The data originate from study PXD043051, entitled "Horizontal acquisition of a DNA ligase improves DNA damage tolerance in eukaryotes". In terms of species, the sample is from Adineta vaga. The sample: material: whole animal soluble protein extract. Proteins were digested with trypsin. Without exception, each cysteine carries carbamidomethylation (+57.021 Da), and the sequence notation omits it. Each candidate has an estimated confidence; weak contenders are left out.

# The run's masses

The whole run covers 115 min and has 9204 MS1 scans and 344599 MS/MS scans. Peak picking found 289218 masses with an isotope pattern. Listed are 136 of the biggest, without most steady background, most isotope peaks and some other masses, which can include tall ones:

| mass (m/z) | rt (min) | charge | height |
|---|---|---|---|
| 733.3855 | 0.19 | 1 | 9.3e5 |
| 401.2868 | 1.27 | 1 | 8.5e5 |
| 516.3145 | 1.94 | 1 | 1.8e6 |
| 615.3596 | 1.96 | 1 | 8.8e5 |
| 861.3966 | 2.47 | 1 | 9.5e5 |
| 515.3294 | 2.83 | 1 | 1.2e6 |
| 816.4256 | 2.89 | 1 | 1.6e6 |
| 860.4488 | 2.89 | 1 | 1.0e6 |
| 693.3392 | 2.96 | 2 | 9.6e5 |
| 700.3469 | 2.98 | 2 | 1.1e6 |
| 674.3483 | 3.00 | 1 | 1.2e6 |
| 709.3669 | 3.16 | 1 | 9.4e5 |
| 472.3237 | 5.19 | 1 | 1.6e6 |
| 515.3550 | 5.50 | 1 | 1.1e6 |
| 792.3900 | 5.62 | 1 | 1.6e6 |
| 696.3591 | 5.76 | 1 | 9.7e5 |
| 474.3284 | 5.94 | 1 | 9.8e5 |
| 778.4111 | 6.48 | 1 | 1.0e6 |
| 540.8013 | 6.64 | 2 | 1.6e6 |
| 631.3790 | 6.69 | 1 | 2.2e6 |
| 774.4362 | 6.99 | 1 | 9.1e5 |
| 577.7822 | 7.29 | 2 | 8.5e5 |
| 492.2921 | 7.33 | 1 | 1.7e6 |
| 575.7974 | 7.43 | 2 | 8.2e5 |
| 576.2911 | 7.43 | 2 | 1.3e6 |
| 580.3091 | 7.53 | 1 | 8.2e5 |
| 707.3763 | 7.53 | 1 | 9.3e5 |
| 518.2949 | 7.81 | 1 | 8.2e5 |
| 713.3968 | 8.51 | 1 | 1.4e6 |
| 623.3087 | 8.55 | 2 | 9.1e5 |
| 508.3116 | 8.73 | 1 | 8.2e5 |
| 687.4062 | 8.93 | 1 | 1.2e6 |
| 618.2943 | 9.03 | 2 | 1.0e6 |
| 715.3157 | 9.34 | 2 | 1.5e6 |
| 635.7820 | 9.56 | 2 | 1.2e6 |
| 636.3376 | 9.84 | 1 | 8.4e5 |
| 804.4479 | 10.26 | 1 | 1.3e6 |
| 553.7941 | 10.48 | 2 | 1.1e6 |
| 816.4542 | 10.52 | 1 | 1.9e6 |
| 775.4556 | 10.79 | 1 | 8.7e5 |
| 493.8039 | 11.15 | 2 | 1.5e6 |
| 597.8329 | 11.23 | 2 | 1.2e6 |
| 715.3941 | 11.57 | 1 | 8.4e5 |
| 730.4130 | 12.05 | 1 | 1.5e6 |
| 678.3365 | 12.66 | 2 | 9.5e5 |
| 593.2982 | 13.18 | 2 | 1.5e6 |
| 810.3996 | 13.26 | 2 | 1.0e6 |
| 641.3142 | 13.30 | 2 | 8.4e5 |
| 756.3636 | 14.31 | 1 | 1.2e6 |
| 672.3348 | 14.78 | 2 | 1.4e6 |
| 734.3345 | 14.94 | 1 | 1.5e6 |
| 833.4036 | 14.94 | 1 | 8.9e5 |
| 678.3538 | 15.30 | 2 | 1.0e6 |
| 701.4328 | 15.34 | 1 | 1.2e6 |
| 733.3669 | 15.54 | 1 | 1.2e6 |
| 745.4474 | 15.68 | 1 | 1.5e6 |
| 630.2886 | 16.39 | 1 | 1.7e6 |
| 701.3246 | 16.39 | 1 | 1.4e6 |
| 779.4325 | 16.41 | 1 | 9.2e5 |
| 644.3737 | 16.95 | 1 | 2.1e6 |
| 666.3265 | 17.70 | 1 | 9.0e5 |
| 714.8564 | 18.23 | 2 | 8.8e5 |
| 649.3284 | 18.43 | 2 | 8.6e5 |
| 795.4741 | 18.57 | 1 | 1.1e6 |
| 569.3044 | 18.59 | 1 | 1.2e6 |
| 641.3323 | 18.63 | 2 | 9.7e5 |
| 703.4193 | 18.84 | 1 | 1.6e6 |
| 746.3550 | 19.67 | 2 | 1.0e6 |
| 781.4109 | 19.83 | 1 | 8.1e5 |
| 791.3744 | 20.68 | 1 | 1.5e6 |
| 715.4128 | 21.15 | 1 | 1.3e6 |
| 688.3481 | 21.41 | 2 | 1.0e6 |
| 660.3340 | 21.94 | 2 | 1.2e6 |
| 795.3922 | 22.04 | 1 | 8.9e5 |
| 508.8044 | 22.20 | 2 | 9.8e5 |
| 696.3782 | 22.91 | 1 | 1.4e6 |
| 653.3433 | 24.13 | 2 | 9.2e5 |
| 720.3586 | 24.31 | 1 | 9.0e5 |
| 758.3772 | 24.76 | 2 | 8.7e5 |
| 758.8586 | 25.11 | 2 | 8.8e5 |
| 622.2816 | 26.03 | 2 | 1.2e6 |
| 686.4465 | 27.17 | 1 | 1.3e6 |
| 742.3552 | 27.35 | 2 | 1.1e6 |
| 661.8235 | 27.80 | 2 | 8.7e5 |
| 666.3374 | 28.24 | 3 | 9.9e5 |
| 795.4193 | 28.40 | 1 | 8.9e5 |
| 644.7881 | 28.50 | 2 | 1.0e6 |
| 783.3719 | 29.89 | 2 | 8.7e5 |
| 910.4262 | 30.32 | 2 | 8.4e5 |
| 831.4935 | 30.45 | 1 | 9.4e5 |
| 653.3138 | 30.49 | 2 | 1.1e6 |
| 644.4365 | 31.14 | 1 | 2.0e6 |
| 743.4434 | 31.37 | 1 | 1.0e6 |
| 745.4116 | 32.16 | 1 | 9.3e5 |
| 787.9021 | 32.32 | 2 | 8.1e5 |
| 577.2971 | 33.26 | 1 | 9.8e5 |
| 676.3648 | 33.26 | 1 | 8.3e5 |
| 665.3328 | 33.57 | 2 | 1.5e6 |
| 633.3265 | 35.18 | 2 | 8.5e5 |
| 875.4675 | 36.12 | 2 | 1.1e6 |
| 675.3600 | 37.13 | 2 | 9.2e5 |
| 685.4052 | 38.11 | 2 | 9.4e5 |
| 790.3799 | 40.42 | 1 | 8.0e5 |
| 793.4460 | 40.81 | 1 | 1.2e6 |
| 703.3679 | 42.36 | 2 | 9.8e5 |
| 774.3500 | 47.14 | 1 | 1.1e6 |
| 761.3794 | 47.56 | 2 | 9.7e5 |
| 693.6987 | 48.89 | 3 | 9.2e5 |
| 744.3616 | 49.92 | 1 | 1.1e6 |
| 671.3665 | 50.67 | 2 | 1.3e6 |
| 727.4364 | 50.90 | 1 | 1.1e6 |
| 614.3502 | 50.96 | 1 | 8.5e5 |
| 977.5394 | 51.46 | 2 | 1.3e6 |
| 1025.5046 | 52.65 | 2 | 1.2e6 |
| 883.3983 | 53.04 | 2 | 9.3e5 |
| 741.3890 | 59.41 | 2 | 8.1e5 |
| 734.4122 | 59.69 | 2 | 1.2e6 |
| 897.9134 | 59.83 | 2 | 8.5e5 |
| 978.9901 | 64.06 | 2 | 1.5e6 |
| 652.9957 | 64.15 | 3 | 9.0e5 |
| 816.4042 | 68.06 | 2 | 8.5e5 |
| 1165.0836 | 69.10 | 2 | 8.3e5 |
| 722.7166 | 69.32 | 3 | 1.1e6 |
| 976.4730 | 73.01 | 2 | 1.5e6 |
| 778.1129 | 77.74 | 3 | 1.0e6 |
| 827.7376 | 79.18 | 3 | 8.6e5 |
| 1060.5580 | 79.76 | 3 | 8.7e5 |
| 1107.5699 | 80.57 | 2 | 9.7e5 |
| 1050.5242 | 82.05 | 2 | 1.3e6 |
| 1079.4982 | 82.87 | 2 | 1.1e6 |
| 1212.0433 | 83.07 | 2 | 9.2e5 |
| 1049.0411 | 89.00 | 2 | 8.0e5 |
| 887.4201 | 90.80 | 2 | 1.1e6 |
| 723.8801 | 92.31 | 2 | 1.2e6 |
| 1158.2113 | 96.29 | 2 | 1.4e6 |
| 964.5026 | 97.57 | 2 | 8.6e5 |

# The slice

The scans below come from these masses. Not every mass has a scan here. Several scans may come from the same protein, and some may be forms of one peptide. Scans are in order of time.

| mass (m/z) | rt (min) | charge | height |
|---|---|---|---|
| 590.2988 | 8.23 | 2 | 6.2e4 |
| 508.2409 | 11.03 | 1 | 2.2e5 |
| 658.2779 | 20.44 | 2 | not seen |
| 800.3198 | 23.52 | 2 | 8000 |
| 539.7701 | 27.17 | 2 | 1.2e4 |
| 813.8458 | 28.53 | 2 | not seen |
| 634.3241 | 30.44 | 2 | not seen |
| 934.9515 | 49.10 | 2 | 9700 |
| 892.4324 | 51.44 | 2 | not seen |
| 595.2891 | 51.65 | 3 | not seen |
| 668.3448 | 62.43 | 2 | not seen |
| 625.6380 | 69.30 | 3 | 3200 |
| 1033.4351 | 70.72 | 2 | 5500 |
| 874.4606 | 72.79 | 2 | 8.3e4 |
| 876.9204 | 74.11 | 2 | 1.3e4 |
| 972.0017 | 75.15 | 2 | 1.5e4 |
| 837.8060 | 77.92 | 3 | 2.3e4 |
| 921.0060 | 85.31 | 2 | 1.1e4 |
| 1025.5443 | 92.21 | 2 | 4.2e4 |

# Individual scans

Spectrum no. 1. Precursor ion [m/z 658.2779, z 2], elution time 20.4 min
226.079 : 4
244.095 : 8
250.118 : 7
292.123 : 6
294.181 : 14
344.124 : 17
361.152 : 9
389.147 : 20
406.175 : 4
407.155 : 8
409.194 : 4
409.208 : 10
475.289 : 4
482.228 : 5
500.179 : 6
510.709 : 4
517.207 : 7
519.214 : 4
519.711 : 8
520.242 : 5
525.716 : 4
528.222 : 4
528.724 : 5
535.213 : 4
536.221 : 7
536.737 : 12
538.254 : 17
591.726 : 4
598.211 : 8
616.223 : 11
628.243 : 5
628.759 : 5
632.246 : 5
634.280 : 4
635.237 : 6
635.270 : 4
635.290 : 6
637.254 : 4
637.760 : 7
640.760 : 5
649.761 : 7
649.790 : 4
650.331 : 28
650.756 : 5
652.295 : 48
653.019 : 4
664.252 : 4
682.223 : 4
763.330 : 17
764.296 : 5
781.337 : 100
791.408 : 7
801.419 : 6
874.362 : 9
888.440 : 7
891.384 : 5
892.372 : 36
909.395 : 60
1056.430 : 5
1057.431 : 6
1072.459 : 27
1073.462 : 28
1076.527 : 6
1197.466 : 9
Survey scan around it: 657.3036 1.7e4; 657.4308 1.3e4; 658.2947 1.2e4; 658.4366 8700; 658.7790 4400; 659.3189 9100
Fragment annotation:
ion	m/z
y(2)+	294.18
y(3)+	409.21
y(4)+	538.25
y(5)+	652.30
y(6)+	781.34
y(7)+	909.40
y(8)+	1072.46
y(8)++	536.74
b(2)+	244.10
b(3)+	407.16
b(4)+	535.21
b(5)+	664.25
y(4)-H2O+	520.24
y(5)-H2O+	634.28
y(5)-NH3+	635.27
y(6)-H2O+	763.33
y(7)-H2O+	891.38
y(7)-NH3+	892.37
y(8)-NH3++	528.22
b(2)-H2O+	226.08
b(3)-H2O+	389.15
b(4)-H2O+	517.21
precursor-NH3++	649.76
int(NYQ)	406.18
y(8)-NH3++ 13C	528.72
y(8)+ 13C	1073.46
Possible peptides: {"ENYQENEDFK": "99%"}
Source protein: Uncharacterized protein (EDS130_LOCUS31952, A0A815FCA6, Adineta ricciae)

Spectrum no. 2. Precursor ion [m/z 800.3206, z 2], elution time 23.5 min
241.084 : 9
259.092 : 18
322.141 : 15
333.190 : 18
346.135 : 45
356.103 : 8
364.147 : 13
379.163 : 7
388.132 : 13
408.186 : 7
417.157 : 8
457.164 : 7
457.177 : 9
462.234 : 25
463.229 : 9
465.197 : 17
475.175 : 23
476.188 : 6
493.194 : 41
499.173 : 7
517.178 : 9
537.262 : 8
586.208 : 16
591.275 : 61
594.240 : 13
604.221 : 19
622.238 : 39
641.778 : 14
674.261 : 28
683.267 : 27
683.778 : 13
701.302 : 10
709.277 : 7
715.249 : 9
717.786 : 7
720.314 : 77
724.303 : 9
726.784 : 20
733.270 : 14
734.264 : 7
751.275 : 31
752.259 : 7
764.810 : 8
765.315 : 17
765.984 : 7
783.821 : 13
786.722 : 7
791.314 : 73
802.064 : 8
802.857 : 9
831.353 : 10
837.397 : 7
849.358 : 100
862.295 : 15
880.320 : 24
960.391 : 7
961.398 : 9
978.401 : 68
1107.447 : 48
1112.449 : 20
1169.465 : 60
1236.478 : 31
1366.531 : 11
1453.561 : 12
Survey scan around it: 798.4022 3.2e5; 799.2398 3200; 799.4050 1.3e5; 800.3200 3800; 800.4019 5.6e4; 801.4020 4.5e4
Fragment annotation:
ion	m/z
y(3)+	333.19
y(4)+	462.23
y(5)+	591.28
y(6)+	720.31
y(7)+	849.36
y(8)+	978.40
y(9)+	1107.45
y(10)+	1236.48
y(11)++	683.27
y(12)++	726.78
b(3)+	364.15
b(4)+	493.19
b(5)+	622.24
b(6)+	751.28
b(7)+	880.32
y(7)-H2O+	831.35
y(8)-H2O+	960.39
y(11)-H2O++	674.26
y(12)-H2O++	717.79
b(3)-H2O+	346.14
b(4)-H2O+	475.18
b(5)-H2O+	604.22
b(6)-H2O+	733.27
a(4)+	465.20
a(5)+	594.24
precursor-H2O++	791.31
int(EE-H2O)	241.08
int(EE)	259.09
int(EEE)	388.13
int(EEEE)	517.18
Possible peptides: {"FSEEEEEEEESAR": "99%"}
Source protein: Uncharacterized protein (EDS130_LOCUS31952, A0A815FCA6, Adineta ricciae)

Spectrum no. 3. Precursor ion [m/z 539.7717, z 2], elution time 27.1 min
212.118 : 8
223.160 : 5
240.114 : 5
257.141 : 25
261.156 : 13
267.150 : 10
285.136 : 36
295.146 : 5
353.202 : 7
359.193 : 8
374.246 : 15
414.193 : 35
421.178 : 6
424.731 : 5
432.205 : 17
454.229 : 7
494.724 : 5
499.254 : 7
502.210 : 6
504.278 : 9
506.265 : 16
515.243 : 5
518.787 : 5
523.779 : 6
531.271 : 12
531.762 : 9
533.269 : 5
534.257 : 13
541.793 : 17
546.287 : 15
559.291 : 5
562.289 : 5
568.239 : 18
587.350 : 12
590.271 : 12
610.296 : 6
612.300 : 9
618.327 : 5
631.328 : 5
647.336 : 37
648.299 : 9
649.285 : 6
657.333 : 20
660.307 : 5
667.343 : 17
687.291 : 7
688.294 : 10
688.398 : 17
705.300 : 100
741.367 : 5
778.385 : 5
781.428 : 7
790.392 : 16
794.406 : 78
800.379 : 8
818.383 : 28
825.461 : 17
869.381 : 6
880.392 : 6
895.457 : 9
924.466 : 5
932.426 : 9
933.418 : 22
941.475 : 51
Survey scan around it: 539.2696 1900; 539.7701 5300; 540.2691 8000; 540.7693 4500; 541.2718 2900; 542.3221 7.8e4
Fragment annotation:
ion	m/z
y(2)+	261.16
y(3)+	374.25
y(5)+	546.29
y(6)+	647.34
y(7)+	794.41
y(8)+	941.48
b(2)+	285.14
b(3)+	432.21
b(5)+	590.27
b(6)+	705.30
b(7)+	818.38
b(8)+	932.43
b(3)-H2O+	414.19
b(4)-H2O+	515.24
b(6)-H2O+	687.29
b(7)-H2O+	800.38
a(2)+	257.14
a(7)+	790.39
int(FF-CO)	267.15
int(FF)	295.15
Possible peptides: {"HFFTGDLNK": "99%"}
Source protein: Uncharacterized protein (EDS130_LOCUS31952, A0A815FCA6, Adineta ricciae)

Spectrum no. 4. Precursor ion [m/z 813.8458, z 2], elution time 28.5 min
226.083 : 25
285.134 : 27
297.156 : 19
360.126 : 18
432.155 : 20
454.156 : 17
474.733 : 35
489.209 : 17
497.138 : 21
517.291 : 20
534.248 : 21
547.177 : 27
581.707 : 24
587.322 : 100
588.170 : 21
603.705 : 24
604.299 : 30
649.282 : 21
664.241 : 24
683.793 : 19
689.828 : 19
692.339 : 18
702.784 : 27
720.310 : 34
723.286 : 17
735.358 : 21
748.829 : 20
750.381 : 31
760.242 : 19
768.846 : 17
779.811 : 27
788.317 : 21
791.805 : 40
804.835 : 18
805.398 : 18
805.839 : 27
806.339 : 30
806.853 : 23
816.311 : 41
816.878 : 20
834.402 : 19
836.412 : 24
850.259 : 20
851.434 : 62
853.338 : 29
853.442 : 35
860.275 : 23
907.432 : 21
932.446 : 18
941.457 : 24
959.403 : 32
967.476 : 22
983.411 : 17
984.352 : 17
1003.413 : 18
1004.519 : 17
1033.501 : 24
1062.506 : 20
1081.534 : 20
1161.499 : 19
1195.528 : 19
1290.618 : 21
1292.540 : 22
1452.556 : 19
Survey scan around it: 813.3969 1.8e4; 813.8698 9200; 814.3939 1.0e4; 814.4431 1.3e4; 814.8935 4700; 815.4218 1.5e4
Fragment annotation:
ion	m/z
y(5)+	587.32
y(6)+	750.38
y(7)+	851.43
y(10)+	1195.53
b(4)+	432.16
b(5)+	547.18
b(13)+	1452.56
y(7)-NH3+	834.40
y(8)-H2O++	474.73
y(11)-NH3+	1292.54
b(8)-NH3+	860.28
precursor-H2O++	804.84
Possible peptides: {"MGENDNDTYANINR": "90%"}
Source protein: Protein kinase domain-containing protein (XAT740_LOCUS4582, A0A813UYG9, Adineta ricciae)

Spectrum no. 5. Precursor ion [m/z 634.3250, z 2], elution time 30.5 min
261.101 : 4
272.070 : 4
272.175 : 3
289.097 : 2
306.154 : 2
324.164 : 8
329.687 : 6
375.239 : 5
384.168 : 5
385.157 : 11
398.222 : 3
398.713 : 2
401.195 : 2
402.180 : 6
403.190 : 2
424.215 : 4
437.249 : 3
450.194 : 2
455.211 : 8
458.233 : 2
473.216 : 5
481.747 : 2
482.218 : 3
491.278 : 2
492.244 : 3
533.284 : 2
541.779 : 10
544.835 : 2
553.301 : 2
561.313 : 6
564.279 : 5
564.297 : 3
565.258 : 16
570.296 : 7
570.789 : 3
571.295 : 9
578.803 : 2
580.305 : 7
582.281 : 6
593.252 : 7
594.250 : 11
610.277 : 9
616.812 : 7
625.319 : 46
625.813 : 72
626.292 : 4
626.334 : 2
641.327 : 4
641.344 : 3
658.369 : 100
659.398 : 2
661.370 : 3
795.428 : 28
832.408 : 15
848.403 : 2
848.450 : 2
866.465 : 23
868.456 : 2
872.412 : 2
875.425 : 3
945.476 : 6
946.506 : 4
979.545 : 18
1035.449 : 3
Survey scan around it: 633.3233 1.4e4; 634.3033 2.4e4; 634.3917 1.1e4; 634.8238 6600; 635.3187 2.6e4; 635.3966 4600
Fragment annotation:
ion	m/z
y(3)+	375.24
y(4)+	561.31
y(5)+	658.37
y(5)++	329.69
y(6)+	795.43
y(6)++	398.22
y(7)+	866.47
y(8)+	979.55
y(9)++	570.30
b(2)+	289.10
b(3)+	402.18
b(4)+	473.22
b(5)+	610.28
y(5)-NH3+	641.34
y(7)-H2O+	848.45
b(2)-NH3+	272.07
b(3)-H2O+	384.17
b(3)-NH3+	385.16
b(4)-H2O+	455.21
b(5)-NH3+	593.25
a(2)+	261.10
a(5)+	582.28
precursor-H2O++	625.32
precursor-NH3++	625.81
int(CLAH)	482.22
Possible peptides: {"QCLAHPWLSR": "99%"}
Source protein: Protein kinase domain-containing protein (XAT740_LOCUS4582, A0A813UYG9, Adineta ricciae)

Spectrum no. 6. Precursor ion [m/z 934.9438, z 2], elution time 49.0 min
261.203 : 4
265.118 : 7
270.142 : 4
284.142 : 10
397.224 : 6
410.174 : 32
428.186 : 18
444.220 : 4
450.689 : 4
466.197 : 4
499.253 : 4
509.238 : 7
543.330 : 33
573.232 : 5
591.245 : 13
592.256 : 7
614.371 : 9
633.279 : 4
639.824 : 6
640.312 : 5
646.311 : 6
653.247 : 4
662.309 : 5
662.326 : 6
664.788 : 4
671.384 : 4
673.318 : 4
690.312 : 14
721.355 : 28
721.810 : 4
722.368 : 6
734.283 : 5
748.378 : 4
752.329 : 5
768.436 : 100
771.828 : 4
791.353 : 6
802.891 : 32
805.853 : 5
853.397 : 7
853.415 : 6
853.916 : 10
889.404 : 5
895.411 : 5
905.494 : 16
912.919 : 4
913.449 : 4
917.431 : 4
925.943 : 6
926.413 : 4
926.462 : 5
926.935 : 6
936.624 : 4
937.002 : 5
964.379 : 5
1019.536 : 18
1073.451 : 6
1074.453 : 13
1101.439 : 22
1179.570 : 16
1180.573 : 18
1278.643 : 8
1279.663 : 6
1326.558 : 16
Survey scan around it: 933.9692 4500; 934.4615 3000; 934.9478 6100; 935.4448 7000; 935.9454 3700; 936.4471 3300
Fragment annotation:
ion	m/z
y(4)+	543.33
y(5)+	614.37
y(6)+	671.38
y(7)+	768.44
y(8)+	905.49
y(9)+	1019.54
y(10)+	1179.57
y(11)+	1278.64
y(11)++	639.82
y(12)++	721.36
y(13)++	802.89
y(14)++	853.42
b(2)+	265.12
b(3)+	428.19
b(4)+	591.25
b(5)+	690.31
b(7)+	964.38
b(8)+	1101.44
b(11)+	1326.56
b(3)-H2O+	410.17
b(4)-H2O+	573.23
a(8)+	1073.45
precursor-H2O++	925.94
precursor-NH3++	926.41
int(PWI)	397.22
y(14)++ 13C	853.92
y(10)+ 13C	1180.57
Possible peptides: {"YTYYVCNHPGAPWIK": "99%"}
Source protein: Uncharacterized protein (EDS130_LOCUS31952, A0A815FCA6, Adineta ricciae)

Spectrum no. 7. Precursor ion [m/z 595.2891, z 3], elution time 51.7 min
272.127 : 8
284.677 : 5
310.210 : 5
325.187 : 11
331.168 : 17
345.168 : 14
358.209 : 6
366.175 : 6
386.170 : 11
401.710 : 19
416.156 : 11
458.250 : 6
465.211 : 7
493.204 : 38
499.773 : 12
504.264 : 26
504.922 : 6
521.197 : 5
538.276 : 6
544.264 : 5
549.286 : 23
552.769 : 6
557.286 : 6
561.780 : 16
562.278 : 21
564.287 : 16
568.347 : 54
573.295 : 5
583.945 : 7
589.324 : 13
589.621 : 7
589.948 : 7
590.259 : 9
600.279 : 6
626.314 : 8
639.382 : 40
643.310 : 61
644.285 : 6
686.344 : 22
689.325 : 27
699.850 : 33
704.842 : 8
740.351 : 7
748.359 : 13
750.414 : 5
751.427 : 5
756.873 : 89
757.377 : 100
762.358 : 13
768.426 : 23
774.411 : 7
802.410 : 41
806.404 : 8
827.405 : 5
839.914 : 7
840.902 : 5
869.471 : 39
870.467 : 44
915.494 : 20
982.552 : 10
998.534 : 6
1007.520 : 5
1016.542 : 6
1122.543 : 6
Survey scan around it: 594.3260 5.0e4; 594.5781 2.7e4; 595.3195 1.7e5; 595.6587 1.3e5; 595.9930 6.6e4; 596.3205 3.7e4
Fragment annotation:
ion	m/z
y(4)+	549.29
y(5)+	686.34
y(6)+	757.38
y(7)+	870.47
y(8)+	1007.52
y(8)++	504.26
y(9)+	1122.54
y(9)++	561.78
y(10)++	643.31
y(11)++	699.85
y(12)++	756.87
y(12)+++	504.92
y(13)++	806.40
b(3)+	272.13
b(4)+	386.17
y(6)-NH3+	740.35
y(9)-H2O++	552.77
y(12)-NH3++	748.36
precursor-NH3+++	589.62
int(DHL)	366.18
int(YDH)	416.16
y(9)++ 13C	562.28
Possible peptides: {"DGVNLYDHLAHCITR": "99%"}
Source protein: Uncharacterized protein (EDS130_LOCUS31952, A0A815FCA6, Adineta ricciae)

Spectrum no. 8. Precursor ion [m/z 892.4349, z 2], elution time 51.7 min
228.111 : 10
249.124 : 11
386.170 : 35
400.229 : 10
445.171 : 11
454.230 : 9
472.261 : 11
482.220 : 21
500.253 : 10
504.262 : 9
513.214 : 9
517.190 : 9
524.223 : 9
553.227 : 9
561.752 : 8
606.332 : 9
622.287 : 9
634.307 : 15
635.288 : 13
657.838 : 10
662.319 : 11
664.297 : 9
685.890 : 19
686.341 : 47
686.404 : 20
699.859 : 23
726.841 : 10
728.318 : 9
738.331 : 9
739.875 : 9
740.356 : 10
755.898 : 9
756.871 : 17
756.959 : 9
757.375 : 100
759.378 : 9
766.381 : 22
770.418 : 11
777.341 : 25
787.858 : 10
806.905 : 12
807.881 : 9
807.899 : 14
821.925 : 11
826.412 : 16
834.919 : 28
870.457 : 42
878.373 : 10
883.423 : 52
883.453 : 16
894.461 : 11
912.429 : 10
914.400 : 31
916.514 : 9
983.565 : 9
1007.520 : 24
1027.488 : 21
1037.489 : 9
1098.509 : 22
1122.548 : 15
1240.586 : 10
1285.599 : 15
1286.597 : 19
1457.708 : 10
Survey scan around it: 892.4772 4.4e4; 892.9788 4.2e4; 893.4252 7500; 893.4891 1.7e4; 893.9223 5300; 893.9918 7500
Same neutral mass as scan 7, in a different charge state and at about the same time. Shared peaks include that scan's y(5)+, y(6)+, y(7)+, y(8)+, y(8)++, y(9)+, y(11)++ and y(12)++.
Fragment annotation:
ion	m/z
y(5)+	686.34
y(6)+	757.38
y(7)+	870.46
y(8)+	1007.52
y(8)++	504.26
y(9)+	1122.55
y(10)+	1285.60
y(11)++	699.86
y(12)++	756.87
y(14)++	834.92
b(4)+	386.17
b(6)+	662.32
b(7)+	777.34
b(8)+	914.40
b(9)+	1027.49
b(10)+	1098.51
y(6)-NH3+	740.36
y(10)-H2O++	634.31
y(14)-NH3++	826.41
b(5)-NH3+	482.22
precursor-H2O++	883.42
y(10)+ 13C	1286.60
Possible peptides: {"DGVNLYDHLAHCITR": "99%"}
Source protein: Uncharacterized protein (EDS130_LOCUS31952, A0A815FCA6, Adineta ricciae)

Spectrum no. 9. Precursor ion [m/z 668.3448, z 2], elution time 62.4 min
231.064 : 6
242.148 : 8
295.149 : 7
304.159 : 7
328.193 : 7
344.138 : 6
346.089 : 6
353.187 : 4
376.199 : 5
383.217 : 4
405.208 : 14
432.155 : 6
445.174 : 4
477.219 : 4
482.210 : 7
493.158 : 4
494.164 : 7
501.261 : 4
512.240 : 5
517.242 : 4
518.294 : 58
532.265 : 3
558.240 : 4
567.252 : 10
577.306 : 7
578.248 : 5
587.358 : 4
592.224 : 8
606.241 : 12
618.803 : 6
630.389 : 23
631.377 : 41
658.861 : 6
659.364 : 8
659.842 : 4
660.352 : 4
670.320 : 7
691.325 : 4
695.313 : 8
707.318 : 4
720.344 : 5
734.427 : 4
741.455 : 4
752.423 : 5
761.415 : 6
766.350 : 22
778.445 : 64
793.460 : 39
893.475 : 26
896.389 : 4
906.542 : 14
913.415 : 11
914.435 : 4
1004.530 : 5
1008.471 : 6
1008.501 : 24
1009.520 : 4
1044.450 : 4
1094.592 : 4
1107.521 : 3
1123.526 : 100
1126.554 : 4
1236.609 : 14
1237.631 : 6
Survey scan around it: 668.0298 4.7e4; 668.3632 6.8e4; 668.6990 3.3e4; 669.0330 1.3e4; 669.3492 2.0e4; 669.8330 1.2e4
Fragment annotation:
ion	m/z
y(2)+	304.16
y(3)+	405.21
y(4)+	518.29
y(5)+	631.38
y(6)+	778.45
y(7)+	893.48
y(8)+	1008.50
y(9)+	1123.53
y(10)+	1236.61
y(10)++	618.80
b(5)+	558.24
y(4)-NH3+	501.26
y(6)-NH3+	761.42
int(DDD)	346.09
int(DDDF)	493.16
Possible peptides: {"VIDDDFILTER": "99%"}
Source protein: Protein kinase domain-containing protein (XAT740_LOCUS4582, A0A813UYG9, Adineta ricciae)

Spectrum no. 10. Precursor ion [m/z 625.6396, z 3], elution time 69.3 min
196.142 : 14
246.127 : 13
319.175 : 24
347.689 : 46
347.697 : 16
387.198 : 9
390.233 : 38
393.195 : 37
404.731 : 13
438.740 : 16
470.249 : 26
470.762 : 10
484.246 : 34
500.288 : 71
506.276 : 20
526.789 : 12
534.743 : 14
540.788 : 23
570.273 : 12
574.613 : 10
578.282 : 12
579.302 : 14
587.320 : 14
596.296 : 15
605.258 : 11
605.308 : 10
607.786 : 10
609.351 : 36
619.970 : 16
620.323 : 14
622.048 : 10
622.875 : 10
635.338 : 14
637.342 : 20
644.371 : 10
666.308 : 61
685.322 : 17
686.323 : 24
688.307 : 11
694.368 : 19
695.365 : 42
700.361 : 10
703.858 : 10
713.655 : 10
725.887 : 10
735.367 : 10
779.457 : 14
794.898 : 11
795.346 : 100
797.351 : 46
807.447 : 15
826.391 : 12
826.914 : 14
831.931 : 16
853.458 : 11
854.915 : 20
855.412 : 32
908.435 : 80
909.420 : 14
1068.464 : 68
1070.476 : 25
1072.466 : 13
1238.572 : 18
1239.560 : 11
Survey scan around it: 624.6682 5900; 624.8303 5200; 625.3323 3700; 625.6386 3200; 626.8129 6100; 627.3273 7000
Fragment annotation: no ion series assigned
Possible peptides: no reliable match

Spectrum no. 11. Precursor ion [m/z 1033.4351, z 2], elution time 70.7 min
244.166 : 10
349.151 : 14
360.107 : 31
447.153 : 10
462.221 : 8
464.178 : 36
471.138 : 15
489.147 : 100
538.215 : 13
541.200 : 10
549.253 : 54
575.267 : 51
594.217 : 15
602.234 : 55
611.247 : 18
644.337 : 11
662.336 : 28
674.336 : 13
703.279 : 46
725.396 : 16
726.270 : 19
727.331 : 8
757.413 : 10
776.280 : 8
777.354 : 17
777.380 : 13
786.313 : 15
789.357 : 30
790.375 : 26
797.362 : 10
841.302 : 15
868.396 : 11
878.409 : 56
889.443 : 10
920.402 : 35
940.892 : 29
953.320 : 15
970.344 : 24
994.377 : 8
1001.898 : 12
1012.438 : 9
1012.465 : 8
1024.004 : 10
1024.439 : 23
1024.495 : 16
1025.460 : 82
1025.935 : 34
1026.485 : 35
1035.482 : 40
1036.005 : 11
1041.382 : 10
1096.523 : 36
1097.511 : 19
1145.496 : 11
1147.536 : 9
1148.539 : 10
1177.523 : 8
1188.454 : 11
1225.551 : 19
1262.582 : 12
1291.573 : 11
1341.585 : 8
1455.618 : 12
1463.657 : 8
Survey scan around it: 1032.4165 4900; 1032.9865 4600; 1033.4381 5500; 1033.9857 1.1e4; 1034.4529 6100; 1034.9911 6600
Fragment annotation:
ion	m/z
y(4)+	462.22
y(5)+	549.25
y(6)+	662.34
y(7)+	777.35
y(8)+	878.41
y(10)+	1096.52
y(11)+	1225.55
y(13)+	1455.62
y(16)++	940.89
b(3)+	349.15
b(4)+	464.18
b(5)+	611.25
b(6)+	726.27
b(7)+	841.30
b(8)+	970.34
b(9)+	1041.38
b(10)+	1188.45
b(4)-NH3+	447.15
b(5)-NH3+	594.22
b(8)-NH3+	953.32
int(DDE)	360.11
Possible peptides: {"ANYDFDDEAFTDISDEAK": "99%"}
Source protein: a variant or close relative of Protein kinase domain-containing protein (XAT740_LOCUS4582, A0A813UYG9, Adineta ricciae)

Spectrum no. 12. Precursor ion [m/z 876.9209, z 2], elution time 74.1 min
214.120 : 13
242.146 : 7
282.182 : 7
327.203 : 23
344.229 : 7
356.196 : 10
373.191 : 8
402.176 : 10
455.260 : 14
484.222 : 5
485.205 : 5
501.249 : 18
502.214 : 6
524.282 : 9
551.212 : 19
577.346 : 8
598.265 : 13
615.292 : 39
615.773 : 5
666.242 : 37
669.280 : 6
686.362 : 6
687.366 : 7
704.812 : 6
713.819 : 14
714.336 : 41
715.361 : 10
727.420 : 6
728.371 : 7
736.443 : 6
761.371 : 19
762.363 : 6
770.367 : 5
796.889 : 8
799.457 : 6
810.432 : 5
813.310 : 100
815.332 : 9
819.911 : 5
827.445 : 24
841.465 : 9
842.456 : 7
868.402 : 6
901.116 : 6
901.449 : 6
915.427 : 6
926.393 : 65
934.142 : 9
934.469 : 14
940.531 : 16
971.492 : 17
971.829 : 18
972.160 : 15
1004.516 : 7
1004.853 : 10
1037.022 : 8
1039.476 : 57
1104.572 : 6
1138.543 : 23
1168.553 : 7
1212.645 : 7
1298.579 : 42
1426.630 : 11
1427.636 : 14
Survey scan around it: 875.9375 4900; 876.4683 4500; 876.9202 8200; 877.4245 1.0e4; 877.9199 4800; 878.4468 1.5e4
Fragment annotation:
ion	m/z
y(4)+	551.21
y(5)+	666.24
y(6)+	813.31
y(7)+	926.39
y(8)+	1039.48
y(9)+	1138.54
y(10)+	1298.58
y(11)+	1426.63
y(11)++	713.82
y(12)++	770.37
b(2)+	214.12
b(3)+	327.20
b(4)+	455.26
b(5)+	615.29
b(7)+	827.45
b(8)+	940.53
y(11)-H2O++	704.81
b(5)-NH3+	598.27
precursor-NH3++	868.40
int(NLQ)	356.20
int(CVL)	373.19
int(LQCV)	501.25
y(11)+ 13C	1427.64
Possible peptides: {"VNLQCVLLFDCDEK": "99%"}
Source protein: adenylate kinase (IZO911_LOCUS23997, A0A814QEX6, Adineta steineri)

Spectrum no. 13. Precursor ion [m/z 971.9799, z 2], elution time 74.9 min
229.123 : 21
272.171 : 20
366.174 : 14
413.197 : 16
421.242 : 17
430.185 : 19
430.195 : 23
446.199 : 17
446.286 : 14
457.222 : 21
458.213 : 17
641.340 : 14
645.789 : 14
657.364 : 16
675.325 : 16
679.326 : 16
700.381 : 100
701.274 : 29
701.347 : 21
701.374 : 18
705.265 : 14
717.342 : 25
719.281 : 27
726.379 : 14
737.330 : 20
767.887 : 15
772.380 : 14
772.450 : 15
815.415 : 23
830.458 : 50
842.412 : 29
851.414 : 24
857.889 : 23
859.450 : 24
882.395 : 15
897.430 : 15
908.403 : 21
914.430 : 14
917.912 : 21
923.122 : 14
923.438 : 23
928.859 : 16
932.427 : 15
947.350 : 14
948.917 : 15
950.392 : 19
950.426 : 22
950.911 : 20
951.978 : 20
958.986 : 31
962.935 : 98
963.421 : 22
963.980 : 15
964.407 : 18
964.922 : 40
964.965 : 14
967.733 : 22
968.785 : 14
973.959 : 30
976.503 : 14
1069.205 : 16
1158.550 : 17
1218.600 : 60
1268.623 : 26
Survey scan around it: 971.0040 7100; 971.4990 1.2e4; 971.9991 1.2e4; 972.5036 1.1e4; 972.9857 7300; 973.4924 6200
Fragment annotation:
ion	m/z
y(2)+	272.17
y(6)+	700.38
y(7)+	815.42
y(10)+	1158.55
b(4)+	430.20
Possible peptides: {"SQDVILEDDIDPPFSPR": "90%"}
Source protein: Protein kinase domain-containing protein (XAT740_LOCUS4582, A0A813UYG9, Adineta ricciae)

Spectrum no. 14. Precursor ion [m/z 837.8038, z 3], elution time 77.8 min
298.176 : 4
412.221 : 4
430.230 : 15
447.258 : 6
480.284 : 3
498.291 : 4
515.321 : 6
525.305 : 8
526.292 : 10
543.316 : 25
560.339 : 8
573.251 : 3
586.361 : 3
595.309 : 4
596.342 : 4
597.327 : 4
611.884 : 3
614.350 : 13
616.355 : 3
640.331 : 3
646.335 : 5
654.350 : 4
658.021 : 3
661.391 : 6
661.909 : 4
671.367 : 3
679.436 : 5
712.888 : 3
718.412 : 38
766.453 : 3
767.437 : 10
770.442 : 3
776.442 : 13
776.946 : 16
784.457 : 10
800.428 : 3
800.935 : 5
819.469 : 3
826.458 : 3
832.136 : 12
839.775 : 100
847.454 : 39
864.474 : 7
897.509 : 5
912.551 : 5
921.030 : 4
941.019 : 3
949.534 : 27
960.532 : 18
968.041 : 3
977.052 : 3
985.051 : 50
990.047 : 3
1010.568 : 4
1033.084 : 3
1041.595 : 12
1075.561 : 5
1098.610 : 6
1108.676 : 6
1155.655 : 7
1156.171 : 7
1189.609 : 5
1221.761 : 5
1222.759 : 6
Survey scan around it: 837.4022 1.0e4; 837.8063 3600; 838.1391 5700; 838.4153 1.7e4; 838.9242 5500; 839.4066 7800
Fragment annotation:
ion	m/z
y(4)+	447.26
y(5)+	560.34
y(6)+	661.39
y(7)+	718.41
y(8)+	847.45
y(9)+	960.53
y(10)+	1075.56
y(11)+	1189.61
y(11)++	595.31
y(15)++	800.43
y(16)++	864.47
y(17)++	921.03
y(18)++	949.53
y(19)++	985.05
y(20)++	1041.60
y(21)++	1098.61
y(22)+++	770.44
b(4)+	430.23
b(5)+	543.32
b(6)+	614.35
b(7)+	671.37
b(8)+	784.46
b(9)+	912.55
b(12)+	1221.76
b(13)++	661.91
b(15)++	776.44
b(17)++	897.51
b(20)++	1033.08
y(18)-NH3++	941.02
b(3)-H2O+	298.18
b(4)-H2O+	412.22
b(5)-H2O+	525.31
b(5)-NH3+	526.29
b(6)-H2O+	596.34
b(6)-NH3+	597.33
b(7)-NH3+	654.35
b(8)-H2O+	766.45
b(8)-NH3+	767.44
b(19)-NH3++	968.04
a(5)+	515.32
a(6)+	586.36
precursor-NH3+++	832.14
int(PLVTND)	640.33
b(15)++ 13C	776.95
y(15)++ 13C	800.94
b(12)+ 13C	1222.76
Possible peptides: {"TTLNIAGIKPLVTNDLEGTLQATK": "75%"}

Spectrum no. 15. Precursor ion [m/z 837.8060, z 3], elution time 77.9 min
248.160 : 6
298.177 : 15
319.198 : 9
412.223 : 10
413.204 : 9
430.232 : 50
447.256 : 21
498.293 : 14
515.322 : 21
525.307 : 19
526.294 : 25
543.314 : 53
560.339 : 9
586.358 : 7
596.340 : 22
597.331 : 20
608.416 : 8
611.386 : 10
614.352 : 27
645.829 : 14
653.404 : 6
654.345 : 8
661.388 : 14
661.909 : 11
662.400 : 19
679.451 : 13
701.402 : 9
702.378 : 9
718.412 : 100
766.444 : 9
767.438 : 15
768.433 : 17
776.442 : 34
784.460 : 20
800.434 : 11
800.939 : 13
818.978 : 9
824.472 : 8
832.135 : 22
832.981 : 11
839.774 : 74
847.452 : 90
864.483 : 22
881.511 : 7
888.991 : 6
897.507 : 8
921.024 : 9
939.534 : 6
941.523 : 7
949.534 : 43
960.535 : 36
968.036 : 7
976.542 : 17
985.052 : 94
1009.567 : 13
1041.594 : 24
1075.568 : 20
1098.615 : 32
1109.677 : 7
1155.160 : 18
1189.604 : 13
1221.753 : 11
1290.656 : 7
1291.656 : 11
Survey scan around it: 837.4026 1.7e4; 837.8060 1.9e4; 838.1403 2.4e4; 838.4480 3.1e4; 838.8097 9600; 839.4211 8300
Fragment annotation:
ion	m/z
y(2)+	248.16
y(3)+	319.20
y(4)+	447.26
y(5)+	560.34
y(6)+	661.39
y(7)+	718.41
y(8)+	847.45
y(9)+	960.54
y(10)+	1075.57
y(11)+	1189.60
y(12)+	1290.66
y(12)++	645.83
y(15)++	800.43
y(16)++	864.48
y(17)++	921.02
y(18)++	949.53
y(19)++	985.05
y(20)++	1041.59
y(21)++	1098.62
y(22)++	1155.16
b(4)+	430.23
b(5)+	543.31
b(6)+	614.35
b(8)+	784.46
b(12)+	1221.75
b(12)++	611.39
b(13)++	661.91
b(15)++	776.44
b(16)++	832.98
b(17)++	897.51
b(19)++	976.54
b(3)-H2O+	298.18
b(4)-H2O+	412.22
b(4)-NH3+	413.20
b(5)-H2O+	525.31
b(5)-NH3+	526.29
b(6)-H2O+	596.34
b(6)-NH3+	597.33
b(7)-NH3+	654.35
b(8)-H2O+	766.44
b(8)-NH3+	767.44
b(16)-NH3++	824.47
b(17)-NH3++	888.99
b(19)-NH3++	968.04
a(5)+	515.32
a(6)+	586.36
precursor-NH3+++	832.14
y(15)++ 13C	800.94
y(12)+ 13C	1291.66
Possible peptides: {"TTLNIAGIKPLVTNDLEGTLQATK": "75%"}

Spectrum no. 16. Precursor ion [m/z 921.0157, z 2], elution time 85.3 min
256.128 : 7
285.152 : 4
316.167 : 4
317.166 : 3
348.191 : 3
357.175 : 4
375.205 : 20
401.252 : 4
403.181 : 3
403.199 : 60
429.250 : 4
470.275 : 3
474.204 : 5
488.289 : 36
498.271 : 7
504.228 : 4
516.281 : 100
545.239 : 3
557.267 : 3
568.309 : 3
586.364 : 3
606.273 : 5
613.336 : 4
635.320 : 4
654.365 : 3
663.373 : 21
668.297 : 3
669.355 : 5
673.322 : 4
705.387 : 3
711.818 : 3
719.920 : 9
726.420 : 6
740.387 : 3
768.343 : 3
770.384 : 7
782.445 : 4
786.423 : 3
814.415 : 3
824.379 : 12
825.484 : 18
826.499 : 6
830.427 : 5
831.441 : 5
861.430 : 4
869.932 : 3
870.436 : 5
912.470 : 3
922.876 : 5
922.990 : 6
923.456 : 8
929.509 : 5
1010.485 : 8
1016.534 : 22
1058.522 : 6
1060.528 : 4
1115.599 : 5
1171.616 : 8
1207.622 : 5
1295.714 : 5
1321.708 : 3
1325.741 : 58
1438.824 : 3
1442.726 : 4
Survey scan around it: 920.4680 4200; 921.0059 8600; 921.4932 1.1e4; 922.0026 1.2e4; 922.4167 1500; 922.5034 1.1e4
Fragment annotation:
ion	m/z
y(5)+	586.36
y(7)+	830.43
y(8)+	929.51
y(9)+	1016.53
y(10)+	1115.60
y(12)+	1325.74
y(12)++	663.37
y(13)+	1438.82
y(13)++	719.92
b(3)+	256.13
b(4)+	403.20
b(5)+	516.28
b(6)+	613.34
b(7)+	726.42
b(8)+	825.48
y(4)-NH3+	470.28
y(8)-NH3+	912.47
y(12)-H2O++	654.37
b(5)-H2O+	498.27
a(4)+	375.21
a(5)+	488.29
int(PAF)	316.17
int(PAFI)	429.25
Possible peptides: {"SPAFIPLVSVEDVQAIR": "75%"}

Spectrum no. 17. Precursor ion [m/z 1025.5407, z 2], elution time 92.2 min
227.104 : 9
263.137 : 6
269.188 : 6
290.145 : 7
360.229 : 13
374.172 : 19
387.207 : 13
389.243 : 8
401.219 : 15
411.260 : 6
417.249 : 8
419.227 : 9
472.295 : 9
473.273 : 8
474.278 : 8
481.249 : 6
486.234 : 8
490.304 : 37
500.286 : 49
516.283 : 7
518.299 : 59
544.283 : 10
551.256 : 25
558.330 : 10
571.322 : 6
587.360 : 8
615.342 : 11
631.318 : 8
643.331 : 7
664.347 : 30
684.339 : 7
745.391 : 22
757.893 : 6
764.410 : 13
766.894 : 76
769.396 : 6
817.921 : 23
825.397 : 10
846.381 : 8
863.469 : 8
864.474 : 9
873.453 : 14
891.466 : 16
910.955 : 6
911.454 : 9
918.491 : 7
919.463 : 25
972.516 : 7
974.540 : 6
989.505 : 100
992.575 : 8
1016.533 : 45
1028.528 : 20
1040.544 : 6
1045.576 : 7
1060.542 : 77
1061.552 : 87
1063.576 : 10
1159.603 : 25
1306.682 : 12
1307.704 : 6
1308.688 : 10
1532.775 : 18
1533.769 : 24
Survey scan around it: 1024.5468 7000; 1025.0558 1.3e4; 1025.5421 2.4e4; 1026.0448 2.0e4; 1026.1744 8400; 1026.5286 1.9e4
Fragment annotation:
ion	m/z
y(2)+	290.15
y(4)+	551.26
y(5)+	664.35
y(8)+	989.51
y(9)+	1060.54
y(10)+	1159.60
y(11)+	1306.68
y(13)+	1532.78
y(13)++	766.89
y(16)++	919.46
b(3)+	360.23
b(4)+	417.25
b(5)+	518.30
b(6)+	615.34
b(8)+	891.47
b(10)+	1061.55
y(6)-H2O+	745.39
y(13)-H2O++	757.89
y(16)-NH3++	910.96
b(5)-H2O+	500.29
b(8)-H2O+	873.45
b(9)-H2O+	972.52
a(5)+	490.30
a(6)+	587.36
a(8)+	863.47
precursor-H2O++	1016.53
int(PE)	227.10
int(PEF)	374.17
int(LFGT)	419.23
y(16)-NH3++ 13C	911.45
y(13)+ 13C	1533.77
Possible peptides: {"VLFGTPEFVAPEVINFDR": "99%"}
Source protein: Protein kinase domain-containing protein (XAT740_LOCUS4582, A0A813UYG9, Adineta ricciae)

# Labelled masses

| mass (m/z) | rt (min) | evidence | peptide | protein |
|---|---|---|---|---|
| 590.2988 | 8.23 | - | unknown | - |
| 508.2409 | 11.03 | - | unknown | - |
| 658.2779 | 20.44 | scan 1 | ENYQENEDFK | Uncharacterized protein (A0A815FCA6) |
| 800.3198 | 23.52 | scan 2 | FSEEEEEEEESAR | Uncharacterized protein (A0A815FCA6) |
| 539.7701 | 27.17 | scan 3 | HFFTGDLNK | Uncharacterized protein (A0A815FCA6) |
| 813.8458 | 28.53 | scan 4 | MGENDNDTYANINR | Protein kinase domain-containing protein (A0A813UYG9) |
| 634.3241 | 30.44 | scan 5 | QCLAHPWLSR | Protein kinase domain-containing protein (A0A813UYG9) |
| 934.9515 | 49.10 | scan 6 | YTYYVCNHPGAPWIK | Uncharacterized protein (A0A815FCA6) |
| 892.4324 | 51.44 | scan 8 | DGVNLYDHLAHCITR | Uncharacterized protein (A0A815FCA6) |
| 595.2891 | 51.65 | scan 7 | DGVNLYDHLAHCITR | Uncharacterized protein (A0A815FCA6) |
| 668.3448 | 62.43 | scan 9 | VIDDDFILTER | Protein kinase domain-containing protein (A0A813UYG9) |
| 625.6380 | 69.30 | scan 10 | unknown | - |
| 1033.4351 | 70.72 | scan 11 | ANYDFDDEAFTDISDEAK | a variant or close relative of Protein kinase domain-containing protein (A0A813UYG9) |
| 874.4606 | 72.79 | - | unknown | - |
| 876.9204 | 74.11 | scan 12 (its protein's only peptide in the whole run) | VNLQCVLLFDCDEK | adenylate kinase (A0A814QEX6) (rests on one peptide) |
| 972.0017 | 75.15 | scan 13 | SQDVILEDDIDPPFSPR | Protein kinase domain-containing protein (A0A813UYG9) |
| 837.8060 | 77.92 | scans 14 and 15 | TTLNIAGIKPLVTNDLEGTLQATK (uncertain) | - |
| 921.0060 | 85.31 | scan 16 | SPAFIPLVSVEDVQAIR (uncertain) | - |
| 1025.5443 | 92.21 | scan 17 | VLFGTPEFVAPEVINFDR | Protein kinase domain-containing protein (A0A813UYG9) |

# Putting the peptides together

- Scans 1, 2, 3, 6, 7 and 8: 5 peptides of Uncharacterized protein (EDS130_LOCUS31952, A0A815FCA6, Adineta ricciae). These scans cover residues 43-57, 248-262, 279-287 and 324-346 of its 468 residues.
- Scans 4, 5, 9, 11, 13 and 17: 6 peptides of Protein kinase domain-containing protein (XAT740_LOCUS4582, A0A813UYG9, Adineta ricciae) or of its close relatives.